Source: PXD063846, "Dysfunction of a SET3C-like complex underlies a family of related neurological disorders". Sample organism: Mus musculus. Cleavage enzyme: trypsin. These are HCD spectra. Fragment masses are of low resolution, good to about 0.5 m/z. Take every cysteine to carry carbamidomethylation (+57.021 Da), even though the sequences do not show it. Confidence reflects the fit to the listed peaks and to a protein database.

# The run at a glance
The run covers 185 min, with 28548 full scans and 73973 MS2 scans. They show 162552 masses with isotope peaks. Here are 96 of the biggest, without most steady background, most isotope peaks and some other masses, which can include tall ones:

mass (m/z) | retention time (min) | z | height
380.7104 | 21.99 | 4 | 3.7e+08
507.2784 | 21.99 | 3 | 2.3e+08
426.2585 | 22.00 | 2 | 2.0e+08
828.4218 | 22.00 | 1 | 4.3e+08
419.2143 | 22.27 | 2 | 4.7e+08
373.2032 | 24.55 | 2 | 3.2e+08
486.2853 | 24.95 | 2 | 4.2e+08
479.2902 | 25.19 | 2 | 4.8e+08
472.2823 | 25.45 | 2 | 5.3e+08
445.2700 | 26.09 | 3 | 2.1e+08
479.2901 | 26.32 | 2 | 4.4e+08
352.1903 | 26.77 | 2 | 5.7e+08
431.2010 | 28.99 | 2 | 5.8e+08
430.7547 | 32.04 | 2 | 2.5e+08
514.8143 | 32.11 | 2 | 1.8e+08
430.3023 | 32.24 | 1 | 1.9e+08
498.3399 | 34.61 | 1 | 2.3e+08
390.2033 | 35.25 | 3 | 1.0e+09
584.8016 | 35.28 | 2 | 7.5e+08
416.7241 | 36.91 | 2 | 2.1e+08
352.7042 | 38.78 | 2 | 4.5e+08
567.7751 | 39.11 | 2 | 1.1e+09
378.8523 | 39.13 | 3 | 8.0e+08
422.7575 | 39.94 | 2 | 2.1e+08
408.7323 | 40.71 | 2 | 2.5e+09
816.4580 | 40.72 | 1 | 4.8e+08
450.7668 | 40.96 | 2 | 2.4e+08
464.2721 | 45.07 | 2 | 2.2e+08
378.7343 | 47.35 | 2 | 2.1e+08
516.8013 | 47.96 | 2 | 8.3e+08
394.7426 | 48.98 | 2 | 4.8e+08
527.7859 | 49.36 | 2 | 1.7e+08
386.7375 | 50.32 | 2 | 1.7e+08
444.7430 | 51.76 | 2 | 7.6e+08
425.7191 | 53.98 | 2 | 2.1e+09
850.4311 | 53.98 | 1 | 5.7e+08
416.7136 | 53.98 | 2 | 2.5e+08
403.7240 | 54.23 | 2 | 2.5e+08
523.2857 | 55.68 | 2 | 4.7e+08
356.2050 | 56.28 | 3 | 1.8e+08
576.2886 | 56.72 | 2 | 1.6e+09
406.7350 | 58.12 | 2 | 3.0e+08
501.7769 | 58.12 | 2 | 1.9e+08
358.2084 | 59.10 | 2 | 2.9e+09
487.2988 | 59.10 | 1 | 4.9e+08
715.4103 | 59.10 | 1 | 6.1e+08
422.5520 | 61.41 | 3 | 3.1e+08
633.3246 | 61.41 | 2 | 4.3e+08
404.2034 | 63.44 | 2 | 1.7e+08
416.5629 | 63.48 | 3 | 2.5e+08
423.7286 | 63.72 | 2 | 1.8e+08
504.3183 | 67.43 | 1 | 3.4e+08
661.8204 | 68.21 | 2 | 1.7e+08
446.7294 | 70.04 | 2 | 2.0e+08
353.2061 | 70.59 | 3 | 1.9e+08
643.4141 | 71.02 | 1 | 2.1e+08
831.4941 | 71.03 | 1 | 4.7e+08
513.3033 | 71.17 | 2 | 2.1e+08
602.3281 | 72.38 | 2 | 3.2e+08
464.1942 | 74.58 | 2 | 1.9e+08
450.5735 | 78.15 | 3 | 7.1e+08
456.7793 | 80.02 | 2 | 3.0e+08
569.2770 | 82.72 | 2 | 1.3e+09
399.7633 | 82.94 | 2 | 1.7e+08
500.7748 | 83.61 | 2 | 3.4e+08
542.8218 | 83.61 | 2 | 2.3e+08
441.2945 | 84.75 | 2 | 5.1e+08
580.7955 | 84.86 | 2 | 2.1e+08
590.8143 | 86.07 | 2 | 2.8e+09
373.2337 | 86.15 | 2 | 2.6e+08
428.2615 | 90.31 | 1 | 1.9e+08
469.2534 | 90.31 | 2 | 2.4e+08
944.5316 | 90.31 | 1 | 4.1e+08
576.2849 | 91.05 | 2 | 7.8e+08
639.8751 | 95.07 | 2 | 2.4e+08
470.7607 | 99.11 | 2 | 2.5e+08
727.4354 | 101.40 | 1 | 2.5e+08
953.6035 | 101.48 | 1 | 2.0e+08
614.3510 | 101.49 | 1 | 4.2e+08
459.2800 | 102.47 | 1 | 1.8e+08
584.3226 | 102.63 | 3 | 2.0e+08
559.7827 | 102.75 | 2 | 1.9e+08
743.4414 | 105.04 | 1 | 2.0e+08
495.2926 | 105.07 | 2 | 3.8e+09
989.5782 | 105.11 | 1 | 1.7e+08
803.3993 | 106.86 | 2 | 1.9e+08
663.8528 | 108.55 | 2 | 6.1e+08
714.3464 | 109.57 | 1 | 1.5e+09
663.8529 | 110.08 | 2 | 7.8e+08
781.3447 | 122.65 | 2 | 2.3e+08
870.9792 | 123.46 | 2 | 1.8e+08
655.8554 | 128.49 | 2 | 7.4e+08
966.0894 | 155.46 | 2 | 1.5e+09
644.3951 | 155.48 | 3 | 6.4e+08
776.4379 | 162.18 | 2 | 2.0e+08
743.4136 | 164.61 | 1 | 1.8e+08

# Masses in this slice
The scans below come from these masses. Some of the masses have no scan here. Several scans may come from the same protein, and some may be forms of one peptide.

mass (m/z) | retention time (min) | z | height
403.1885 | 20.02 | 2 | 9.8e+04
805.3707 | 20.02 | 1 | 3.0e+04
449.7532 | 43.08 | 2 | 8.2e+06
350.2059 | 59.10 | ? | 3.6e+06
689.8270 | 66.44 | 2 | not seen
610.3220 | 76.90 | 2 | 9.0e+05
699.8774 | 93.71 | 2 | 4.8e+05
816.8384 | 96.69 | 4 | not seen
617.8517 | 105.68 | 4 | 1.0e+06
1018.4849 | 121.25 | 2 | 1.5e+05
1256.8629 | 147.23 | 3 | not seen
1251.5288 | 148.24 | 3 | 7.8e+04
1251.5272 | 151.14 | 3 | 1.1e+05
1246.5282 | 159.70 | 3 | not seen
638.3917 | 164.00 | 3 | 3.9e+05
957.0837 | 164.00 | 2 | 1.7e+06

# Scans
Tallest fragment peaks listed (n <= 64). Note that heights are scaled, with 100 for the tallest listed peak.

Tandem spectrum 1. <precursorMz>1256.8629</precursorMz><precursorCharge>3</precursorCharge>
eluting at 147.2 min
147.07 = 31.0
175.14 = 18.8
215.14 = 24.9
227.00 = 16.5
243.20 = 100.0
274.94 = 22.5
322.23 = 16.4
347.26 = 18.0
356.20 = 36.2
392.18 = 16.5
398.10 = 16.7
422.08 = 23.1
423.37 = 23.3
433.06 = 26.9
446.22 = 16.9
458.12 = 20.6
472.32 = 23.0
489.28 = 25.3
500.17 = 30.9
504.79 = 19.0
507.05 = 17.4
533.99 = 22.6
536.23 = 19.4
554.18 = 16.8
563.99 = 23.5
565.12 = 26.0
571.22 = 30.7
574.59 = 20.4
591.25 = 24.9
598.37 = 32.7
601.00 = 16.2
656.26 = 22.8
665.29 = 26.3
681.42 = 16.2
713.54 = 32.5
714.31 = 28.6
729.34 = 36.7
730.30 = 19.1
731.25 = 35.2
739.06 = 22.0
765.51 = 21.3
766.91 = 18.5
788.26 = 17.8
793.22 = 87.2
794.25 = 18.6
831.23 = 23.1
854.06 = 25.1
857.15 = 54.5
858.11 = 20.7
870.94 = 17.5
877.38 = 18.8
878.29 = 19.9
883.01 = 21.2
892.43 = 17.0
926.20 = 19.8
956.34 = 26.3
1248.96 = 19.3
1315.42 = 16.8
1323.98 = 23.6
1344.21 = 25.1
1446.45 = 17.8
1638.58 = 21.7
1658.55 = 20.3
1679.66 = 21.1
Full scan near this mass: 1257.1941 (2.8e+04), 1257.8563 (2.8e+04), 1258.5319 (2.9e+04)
Fragment annotation:
175.14 y1 +R
322.23 y2 +M(ox)
598.37 y4 +EM(ox)
729.34 y5 +M
857.15 y6 +Q
1638.58 y12
1323.98 y21^2
883.01 y21^3
1446.45 y23^2 +PF
243.20 b2 +LE
356.20 b3 +I
571.22 b5 +TN
731.25 b6 +C
878.29 b7 +F
793.22 b13^2
554.18 b5-NH3
215.14 a2
730.30 y5+i
Leading candidate: LEITNCFPFPQHTEDDADFDEVQYQMEM(ox)M(ox)R 65%; else LEITNCFPFPQHTEDDADFDEVQYQM(ox)EMM(ox)R 25%; else LEITNCFPFPQHTEDDADFDEVQYQM(ox)EM(ox)MR 5%

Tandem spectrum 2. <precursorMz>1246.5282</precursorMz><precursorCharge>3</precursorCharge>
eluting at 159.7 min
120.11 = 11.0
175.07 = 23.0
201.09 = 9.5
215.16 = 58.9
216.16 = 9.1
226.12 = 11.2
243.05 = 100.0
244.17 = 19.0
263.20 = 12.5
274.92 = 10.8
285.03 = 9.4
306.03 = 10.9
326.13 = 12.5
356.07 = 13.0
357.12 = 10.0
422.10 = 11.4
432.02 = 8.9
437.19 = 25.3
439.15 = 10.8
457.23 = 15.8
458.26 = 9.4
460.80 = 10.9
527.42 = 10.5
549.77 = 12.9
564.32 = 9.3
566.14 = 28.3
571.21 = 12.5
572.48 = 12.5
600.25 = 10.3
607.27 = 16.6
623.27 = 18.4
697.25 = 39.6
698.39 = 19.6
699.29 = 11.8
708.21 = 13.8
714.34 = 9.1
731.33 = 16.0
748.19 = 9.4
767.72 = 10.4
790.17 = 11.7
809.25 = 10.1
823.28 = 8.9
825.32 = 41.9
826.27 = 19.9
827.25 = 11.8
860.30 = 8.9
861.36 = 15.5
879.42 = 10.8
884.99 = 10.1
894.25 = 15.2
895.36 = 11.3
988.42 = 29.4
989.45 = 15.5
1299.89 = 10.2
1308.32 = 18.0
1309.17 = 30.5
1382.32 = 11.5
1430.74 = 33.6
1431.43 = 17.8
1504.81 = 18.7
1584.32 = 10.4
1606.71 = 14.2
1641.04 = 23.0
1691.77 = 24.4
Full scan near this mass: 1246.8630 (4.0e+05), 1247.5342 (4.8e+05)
Fragment annotation:
175.07 y1 +R
306.03 y2 +M
437.19 y3 +M
566.14 y4 +E
697.25 y5 +M
825.32 y6 +Q
988.42 y7 +Y
1606.71 y12
1382.32 y22^2
1430.74 y23^2 +P
1584.32 y25^2 +CF
1641.04 y26^2 +N
1691.77 y27^2 +T
243.05 b2 +LE
356.07 b3 +I
457.23 b4 +T
571.21 b5 +N
731.33 b6 +C
439.15 b4-H2O
714.34 b6-NH3
860.30 b7-H2O
215.16 a2
861.36 b7-NH3 or y13^2
120.11 imm. F
698.39 y5+i
826.27 y6+i
989.45 y7+i
Leading candidate: LEITNCFPFPQ(deam)HTEDDADFDEVQYQMEMMR 50%; else LEITNCFPFPQHTEDDADFDEVQYQMEMMR with an M+1 precursor 30%; else LEITNCFPFPQHTEDDADFDEVQYQ(deam)MEMMR 5%; else anything else 15%

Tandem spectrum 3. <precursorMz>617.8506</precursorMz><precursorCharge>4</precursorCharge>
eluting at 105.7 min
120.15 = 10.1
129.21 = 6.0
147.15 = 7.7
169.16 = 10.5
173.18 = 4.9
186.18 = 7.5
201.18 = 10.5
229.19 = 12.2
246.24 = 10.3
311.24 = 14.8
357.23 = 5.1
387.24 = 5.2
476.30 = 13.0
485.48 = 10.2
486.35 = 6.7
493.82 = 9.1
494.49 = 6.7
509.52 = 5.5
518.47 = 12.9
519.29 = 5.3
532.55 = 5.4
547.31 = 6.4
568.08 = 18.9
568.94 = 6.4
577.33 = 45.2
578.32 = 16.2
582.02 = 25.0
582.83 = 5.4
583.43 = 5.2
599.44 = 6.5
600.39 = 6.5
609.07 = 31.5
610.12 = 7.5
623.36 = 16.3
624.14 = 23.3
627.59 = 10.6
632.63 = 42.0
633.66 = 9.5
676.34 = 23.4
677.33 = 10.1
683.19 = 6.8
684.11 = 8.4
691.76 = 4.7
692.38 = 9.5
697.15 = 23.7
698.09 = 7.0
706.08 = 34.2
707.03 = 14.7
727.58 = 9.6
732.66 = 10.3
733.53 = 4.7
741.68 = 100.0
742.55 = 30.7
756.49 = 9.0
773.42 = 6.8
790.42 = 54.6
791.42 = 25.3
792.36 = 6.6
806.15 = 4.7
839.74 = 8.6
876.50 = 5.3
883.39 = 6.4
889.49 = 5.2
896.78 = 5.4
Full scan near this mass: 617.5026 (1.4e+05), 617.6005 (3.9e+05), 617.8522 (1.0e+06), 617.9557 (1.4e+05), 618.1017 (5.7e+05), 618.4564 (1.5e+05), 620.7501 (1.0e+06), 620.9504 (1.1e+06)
Fragment annotation:
147.15 y1 +K
246.24 y2 +V
476.30 y4 +TE
577.33 y5 +T
676.34 y6 +V
790.42 y7 +N
889.49 y8 +V
493.82 y9^2 +P
387.24 b4
599.44 b6 +VL
727.58 b7 +K
706.08 b14^2
741.68 b15^2 +A
839.74 b17^2 +PV
129.21 y1-H2O
357.23 y3-H2O
773.42 y7-NH3
697.15 b14-H2O^2
732.66 b15-H2O^2
201.18 a2
229.19 b2 or y2-NH3
578.32 y5+i
677.33 y6+i
791.42 y7+i
Leading candidate: VETGVLKPGMVVTVAPVNVTTEVK with an M+1 precursor 85%; else anything else 15%
From: a variant or close relative of Elongation factor 1-alpha 1 (Eef1a1, P10126)

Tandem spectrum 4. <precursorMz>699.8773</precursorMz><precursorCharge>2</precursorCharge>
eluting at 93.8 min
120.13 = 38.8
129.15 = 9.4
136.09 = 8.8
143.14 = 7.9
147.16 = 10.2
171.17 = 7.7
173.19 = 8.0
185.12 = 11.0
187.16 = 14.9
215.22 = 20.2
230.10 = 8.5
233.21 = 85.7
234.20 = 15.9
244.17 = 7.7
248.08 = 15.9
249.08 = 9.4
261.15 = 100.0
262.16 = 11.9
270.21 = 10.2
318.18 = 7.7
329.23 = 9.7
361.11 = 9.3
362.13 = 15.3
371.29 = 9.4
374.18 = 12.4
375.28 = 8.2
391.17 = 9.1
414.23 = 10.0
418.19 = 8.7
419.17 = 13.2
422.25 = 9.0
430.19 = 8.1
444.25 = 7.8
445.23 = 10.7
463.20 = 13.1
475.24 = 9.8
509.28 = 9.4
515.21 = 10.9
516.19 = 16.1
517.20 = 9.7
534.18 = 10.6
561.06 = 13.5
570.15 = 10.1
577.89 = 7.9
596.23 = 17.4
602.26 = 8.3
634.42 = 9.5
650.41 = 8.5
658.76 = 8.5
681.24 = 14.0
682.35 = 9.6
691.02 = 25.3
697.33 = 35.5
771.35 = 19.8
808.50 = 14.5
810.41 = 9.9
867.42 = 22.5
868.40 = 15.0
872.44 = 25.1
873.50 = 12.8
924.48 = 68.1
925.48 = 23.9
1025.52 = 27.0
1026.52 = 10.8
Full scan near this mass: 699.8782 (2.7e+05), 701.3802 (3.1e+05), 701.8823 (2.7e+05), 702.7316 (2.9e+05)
Fragment annotation:
147.16 y1 +K
422.25 y4 +STS
509.28 y5 +S
596.23 y6 +S
697.33 y7 +T
810.41 y8 +I
867.42 y9 +G
924.48 y10 +G
1025.52 y11 +T
261.15 b2 +LF
374.18 b3 +I
475.24 b4 +T
129.15 y1-H2O
318.18 y3-NH3
244.17 b2-NH3
872.44 b9-H2O
233.21 a2
691.02 parent-H2O^2
120.13 imm. F
868.40 y9+i
873.50 b9-H2O+i
925.48 y10+i
1026.52 y11+i
Leading candidate: LFITGGITSSSTSK 99%
From: Kelch-like protein 15 (Klhl15, A2AAX3)

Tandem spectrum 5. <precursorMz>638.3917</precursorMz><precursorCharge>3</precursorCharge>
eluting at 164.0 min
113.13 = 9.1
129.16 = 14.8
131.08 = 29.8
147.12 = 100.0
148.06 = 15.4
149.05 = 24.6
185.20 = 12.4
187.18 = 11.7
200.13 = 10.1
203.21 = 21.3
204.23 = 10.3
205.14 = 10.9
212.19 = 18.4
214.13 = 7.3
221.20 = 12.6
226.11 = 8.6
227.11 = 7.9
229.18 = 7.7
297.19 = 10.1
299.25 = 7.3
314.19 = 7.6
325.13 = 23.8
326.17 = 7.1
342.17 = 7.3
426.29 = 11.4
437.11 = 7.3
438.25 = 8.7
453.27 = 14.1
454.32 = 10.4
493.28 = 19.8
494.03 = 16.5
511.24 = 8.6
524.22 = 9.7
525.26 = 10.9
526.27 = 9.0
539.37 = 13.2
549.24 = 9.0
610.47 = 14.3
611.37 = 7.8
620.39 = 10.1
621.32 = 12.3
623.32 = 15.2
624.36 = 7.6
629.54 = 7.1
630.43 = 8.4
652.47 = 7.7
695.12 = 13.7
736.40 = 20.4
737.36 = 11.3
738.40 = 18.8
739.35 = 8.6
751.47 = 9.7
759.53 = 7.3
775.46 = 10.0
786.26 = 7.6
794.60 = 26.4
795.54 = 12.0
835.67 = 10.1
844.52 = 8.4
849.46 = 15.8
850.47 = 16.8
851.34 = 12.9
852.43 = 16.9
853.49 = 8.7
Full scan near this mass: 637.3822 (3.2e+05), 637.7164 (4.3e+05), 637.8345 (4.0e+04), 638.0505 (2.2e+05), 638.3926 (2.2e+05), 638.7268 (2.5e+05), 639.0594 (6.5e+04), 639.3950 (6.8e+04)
Fragment annotation:
147.12 y1 +K
794.60 y7
786.26 y15^2
129.16 y1-H2O
629.54 y12-H2O^2
325.13 b3-H2O
620.39 b6-H2O
187.18 a2 or y2-NH3
539.37 b5 or y10^2
795.54 y7+i
Leading candidate: ITQPVVVVAIVGLYRTGK 90%
From: Guanylate-binding protein 7 (Gbp7, Q91Z40) (or a close relative)

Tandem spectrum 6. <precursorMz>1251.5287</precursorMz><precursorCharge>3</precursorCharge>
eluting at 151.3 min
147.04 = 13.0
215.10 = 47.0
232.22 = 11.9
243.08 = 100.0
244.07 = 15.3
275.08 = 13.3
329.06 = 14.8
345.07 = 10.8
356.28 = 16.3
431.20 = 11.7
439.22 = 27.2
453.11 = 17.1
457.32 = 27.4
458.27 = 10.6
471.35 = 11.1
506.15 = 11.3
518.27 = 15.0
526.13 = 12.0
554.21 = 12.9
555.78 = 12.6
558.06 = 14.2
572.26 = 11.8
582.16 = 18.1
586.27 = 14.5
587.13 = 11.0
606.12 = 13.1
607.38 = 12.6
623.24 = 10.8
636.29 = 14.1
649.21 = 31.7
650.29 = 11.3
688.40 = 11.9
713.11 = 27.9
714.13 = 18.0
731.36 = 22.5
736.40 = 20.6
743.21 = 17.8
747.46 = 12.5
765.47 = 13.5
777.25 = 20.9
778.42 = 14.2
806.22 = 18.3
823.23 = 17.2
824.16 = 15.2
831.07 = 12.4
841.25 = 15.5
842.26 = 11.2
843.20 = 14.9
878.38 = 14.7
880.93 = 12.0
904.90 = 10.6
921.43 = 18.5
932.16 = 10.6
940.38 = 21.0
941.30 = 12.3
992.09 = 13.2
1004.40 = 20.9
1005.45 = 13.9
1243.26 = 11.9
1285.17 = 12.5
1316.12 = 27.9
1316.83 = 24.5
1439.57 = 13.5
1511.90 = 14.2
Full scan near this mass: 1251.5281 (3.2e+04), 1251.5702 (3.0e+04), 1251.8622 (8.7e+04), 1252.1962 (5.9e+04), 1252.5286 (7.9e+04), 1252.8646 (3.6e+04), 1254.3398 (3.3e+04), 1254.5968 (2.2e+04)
Fragment annotation:
453.11 y3 +MM(ox)R
582.16 y4 +E
713.11 y5 +M
841.25 y6 +Q
1004.40 y7 +Y
904.90 y14^2
1316.12 y21^2
243.08 b2 +LE
356.28 b3 +I
457.32 b4 +T
731.36 b6 +NC
878.38 b7 +F
649.21 b16^3
823.23 y6-H2O
439.22 b4-H2O
554.21 b5-NH3
215.10 a2
458.27 b4+i
1005.45 y7+i
Leading candidate: LEITNCFPFPQHTEDDADFDEVQYQMEMM(ox)R 45%; else LEITNCFPFPQHTEDDADFDEVQYQMEM(ox)MR 45%

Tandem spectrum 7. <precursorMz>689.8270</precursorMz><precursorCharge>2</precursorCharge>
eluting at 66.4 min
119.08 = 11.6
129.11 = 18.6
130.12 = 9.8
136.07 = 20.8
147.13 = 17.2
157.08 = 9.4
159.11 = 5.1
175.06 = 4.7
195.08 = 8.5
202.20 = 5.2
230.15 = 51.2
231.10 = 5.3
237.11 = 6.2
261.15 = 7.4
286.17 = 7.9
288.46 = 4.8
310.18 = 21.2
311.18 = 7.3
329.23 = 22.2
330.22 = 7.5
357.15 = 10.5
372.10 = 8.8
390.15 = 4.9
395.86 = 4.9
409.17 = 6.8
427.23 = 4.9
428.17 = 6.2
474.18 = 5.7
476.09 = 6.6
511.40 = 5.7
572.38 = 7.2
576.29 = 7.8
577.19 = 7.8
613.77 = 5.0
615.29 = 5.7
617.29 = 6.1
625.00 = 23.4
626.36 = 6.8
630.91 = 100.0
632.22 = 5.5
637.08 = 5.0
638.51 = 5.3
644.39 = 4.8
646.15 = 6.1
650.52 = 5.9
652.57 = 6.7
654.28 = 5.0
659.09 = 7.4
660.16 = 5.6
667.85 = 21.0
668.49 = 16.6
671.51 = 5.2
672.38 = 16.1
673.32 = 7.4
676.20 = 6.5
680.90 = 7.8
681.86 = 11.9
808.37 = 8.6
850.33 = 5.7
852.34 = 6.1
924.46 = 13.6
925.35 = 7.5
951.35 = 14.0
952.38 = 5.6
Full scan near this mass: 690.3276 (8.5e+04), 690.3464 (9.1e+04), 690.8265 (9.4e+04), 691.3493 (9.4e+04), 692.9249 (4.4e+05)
Fragment annotation:
147.13 y1 +K
261.15 y2 +N
390.15 y3 +E
576.29 y4 +W
850.33 y6 +NC
951.35 y7 +T
230.15 b2 +TQ
329.23 b3 +V
428.17 b4 +V
129.11 y1-H2O
511.40 b5-H2O
626.36 b6-NH3
202.20 a2
680.90 parent-H2O^2
159.11 imm. W
952.38 y7+i
Leading candidate: TQVVTNCWENK 99%
From: Kelch-like protein 15 (Klhl15, A2AAX3)

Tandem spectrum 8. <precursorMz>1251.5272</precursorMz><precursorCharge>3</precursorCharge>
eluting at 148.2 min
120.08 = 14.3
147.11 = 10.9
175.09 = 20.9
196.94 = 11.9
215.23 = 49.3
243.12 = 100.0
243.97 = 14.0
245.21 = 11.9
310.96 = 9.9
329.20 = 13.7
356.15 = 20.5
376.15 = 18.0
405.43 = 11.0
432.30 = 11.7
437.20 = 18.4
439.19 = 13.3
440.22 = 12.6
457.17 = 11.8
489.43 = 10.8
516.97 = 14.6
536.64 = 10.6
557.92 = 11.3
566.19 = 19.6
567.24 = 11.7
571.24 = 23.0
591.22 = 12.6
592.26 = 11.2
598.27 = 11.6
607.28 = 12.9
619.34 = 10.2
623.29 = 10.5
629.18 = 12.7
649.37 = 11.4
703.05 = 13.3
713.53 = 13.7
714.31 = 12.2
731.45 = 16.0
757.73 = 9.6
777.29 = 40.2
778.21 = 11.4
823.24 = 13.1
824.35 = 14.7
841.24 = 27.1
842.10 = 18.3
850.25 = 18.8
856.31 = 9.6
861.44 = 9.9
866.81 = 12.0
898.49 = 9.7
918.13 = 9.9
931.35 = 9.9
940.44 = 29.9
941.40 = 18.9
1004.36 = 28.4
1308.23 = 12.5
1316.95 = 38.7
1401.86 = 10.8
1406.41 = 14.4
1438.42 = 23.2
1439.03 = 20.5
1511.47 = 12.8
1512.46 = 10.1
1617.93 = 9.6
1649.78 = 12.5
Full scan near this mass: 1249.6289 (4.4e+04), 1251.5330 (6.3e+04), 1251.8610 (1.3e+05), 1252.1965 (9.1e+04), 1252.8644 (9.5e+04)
Fragment annotation:
175.09 y1 +R
437.20 y3 +MM
566.19 y4 +E
841.24 y6 +QM(ox)
1004.36 y7 +Y
1438.42 y23^2
243.12 b2 +LE
356.15 b3 +I
457.17 b4 +T
571.24 b5 +N
731.45 b6 +C
823.24 y6-H2O
824.35 y6-NH3
439.19 b4-H2O
861.44 b7-NH3
1649.78 b27-H2O^2
215.23 a2
1511.47 y24^2 or b25-H2O^2
120.08 imm. F
842.10 y6+i
Leading candidate: LEITNCFPFPQHTEDDADFDEVQYQM(ox)EMMR 85%; else anything else 15%

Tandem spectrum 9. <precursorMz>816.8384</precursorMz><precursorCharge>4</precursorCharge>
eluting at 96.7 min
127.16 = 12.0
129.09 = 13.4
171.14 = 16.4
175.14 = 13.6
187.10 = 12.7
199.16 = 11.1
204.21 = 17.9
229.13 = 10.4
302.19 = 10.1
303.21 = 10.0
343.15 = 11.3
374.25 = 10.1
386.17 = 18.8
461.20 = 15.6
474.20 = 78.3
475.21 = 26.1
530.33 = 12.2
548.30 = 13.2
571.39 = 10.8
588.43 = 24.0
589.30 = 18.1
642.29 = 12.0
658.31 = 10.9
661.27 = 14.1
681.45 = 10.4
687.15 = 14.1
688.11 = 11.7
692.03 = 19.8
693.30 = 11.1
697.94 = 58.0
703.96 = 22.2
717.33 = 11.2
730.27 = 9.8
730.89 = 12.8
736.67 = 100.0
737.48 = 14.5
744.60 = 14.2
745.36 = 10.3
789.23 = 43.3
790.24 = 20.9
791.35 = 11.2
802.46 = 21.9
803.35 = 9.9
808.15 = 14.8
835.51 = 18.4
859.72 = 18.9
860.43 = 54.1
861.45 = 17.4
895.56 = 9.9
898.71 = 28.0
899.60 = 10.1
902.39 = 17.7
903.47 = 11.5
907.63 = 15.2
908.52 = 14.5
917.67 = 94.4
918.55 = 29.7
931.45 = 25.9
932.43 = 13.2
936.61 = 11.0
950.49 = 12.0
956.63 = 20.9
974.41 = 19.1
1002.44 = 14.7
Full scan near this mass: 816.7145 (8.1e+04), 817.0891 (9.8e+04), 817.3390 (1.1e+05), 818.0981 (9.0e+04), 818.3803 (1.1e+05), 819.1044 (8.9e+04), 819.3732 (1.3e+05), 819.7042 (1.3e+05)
Fragment annotation:
175.14 y1 +R
474.20 y4 +PSD
717.33 y6 +KD
1002.44 y9 +GEV
802.46 y14^2
917.67 y16^2 +DD
187.10 b3^2 +KED
302.19 b5^2 +DD
789.23 b7 +GE
902.39 b8 +I
642.29 b6-H2O
475.21 y4+i
790.24 b7+i
903.47 b8+i
Leading candidate: KEDDDGEIDDGEIDDDDLEEGEVKDPSDR 99%

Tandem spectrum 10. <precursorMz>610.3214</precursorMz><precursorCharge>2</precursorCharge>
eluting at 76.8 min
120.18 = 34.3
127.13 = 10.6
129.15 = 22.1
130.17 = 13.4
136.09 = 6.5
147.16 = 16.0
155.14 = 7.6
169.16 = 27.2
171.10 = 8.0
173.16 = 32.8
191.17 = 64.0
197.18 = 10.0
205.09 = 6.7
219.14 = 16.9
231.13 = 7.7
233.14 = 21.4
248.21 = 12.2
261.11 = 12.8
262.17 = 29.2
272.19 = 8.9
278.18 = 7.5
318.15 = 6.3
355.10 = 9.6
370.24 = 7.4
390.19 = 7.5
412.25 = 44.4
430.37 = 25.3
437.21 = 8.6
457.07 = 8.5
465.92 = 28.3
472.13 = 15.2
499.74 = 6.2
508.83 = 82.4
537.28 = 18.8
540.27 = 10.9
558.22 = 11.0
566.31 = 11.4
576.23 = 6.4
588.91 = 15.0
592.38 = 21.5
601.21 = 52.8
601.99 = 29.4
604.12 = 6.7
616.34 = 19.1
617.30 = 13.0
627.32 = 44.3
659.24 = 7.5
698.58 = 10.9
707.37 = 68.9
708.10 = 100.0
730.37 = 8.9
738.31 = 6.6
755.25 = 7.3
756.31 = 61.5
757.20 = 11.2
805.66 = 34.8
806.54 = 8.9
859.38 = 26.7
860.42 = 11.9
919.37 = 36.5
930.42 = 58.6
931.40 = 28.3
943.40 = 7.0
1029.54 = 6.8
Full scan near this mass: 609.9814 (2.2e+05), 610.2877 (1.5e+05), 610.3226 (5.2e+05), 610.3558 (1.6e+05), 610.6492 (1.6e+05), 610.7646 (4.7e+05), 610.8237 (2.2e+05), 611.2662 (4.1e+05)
Fragment annotation:
120.18 y1 +T
191.17 y2 +A
370.24 b3 +KLQ
730.37 b6 +SCL
859.38 b7 +E
430.37 b7^2
930.42 b8 +A
465.92 b8^2
1029.54 b9 +V
272.19 y3-H2O
601.21 parent-H2O^2
860.42 b7+i
931.40 b8+i
Leading candidate: KLQSCLEAVAT 99%

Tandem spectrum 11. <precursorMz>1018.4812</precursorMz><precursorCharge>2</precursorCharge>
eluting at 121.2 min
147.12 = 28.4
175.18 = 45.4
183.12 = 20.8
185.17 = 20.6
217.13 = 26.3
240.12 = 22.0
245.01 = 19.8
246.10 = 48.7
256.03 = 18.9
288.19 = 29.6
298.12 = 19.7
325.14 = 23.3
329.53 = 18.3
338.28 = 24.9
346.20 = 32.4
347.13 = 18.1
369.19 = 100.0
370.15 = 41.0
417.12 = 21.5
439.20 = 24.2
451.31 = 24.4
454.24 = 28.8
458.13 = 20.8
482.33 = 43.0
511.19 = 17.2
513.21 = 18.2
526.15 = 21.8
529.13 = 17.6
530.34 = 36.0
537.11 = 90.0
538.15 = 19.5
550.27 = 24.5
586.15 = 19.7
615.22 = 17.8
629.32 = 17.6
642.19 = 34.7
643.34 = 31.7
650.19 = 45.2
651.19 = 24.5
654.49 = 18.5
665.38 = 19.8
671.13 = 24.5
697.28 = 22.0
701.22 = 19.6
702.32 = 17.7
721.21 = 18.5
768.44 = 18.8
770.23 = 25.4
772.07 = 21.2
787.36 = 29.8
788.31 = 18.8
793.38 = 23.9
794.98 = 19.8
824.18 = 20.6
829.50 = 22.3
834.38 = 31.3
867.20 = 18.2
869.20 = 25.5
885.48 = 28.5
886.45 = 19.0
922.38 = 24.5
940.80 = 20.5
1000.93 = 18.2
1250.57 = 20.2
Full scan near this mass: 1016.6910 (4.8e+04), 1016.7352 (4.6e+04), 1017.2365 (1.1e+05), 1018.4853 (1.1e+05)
Fragment annotation:
175.18 y1 +R
338.28 y2 +Y
451.31 y3 +L
550.27 y4 +V
665.38 y5 +D
793.38 y6 +Q
922.38 y7 +E
217.13 b2 +TD
346.20 b3 +E
787.36 b7
788.31 b7+i
Leading candidate: TDEVDNLAQQEQDVLYR 99%
From: E3 ubiquitin-protein ligase Jade-2 (Jade2, Q6ZQF7)

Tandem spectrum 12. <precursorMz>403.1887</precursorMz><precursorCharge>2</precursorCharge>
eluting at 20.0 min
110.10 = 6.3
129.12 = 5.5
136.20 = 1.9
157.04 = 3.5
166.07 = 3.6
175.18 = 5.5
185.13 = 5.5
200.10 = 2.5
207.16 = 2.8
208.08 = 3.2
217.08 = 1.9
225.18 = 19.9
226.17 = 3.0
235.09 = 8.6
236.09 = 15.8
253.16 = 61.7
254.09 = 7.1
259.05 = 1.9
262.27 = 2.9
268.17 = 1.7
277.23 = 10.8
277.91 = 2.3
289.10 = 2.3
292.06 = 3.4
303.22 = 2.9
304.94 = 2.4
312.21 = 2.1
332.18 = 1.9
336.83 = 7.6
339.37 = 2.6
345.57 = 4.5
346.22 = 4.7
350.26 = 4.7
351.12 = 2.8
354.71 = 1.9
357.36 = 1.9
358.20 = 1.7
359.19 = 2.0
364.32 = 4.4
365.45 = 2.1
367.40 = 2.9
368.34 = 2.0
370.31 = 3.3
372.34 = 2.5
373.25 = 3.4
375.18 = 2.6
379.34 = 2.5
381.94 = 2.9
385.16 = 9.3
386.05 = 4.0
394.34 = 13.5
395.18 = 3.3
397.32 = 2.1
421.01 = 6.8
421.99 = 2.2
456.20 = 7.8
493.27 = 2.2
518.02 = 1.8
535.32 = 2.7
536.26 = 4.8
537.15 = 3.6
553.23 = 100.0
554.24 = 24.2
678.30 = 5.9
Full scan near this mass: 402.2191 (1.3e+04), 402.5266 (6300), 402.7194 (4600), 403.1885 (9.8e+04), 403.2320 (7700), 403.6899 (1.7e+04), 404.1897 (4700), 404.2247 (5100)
Fragment annotation:
175.18 y1 +R
262.27 y2 +S
456.20 y4 +GH
553.23 y5 +P
277.23 y5^2
253.16 b2 +DH
350.26 b3 +P
535.32 y5-H2O
235.09 b2-H2O
236.09 b2-NH3
225.18 a2
394.34 parent-H2O^2
110.10 imm. H
554.24 y5+i
Leading candidate: DHPGHSR 99%

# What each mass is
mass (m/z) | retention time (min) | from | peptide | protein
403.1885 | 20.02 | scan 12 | DHPGHSR | -
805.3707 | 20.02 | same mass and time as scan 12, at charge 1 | DHPGHSR | -
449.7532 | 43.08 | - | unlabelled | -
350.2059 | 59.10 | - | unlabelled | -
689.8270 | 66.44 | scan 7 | TQVVTNCWENK | Klhl15
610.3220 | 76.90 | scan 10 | KLQSCLEAVAT | -
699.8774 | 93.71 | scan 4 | LFITGGITSSSTSK | Klhl15
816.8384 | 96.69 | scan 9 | KEDDDGEIDDGEIDDDDLEEGEVKDPSDR | -
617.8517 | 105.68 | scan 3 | VETGVLKPGMVVTVAPVNVTTEVK with an M+1 precursor | a variant or close relative of Eef1a1
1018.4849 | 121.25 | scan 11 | TDEVDNLAQQEQDVLYR | Jade2
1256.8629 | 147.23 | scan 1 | LEITNCFPFPQHTEDDADFDEVQYQMEM(ox)M(ox)R (site uncertain) | -
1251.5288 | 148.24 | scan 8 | LEITNCFPFPQHTEDDADFDEVQYQM(ox)EMMR | -
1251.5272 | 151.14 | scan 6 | LEITNCFPFPQHTEDDADFDEVQYQMEMM(ox)R (site uncertain) | -
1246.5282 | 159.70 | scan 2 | LEITNCFPFPQ(deam)HTEDDADFDEVQYQMEMMR (modification uncertain) | -
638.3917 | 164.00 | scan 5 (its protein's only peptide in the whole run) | ITQPVVVVAIVGLYRTGK | Gbp7 (or a close relative) (rests on one peptide)
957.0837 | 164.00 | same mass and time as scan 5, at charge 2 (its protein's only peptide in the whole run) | ITQPVVVVAIVGLYRTGK | Gbp7 (or a close relative) (rests on one peptide)

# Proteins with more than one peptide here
- Scans 4 and 7: 2 peptides of Kelch-like protein 15 (Klhl15, A2AAX3). These scans cover residues 428-441 and 461-471 of its 604 residues.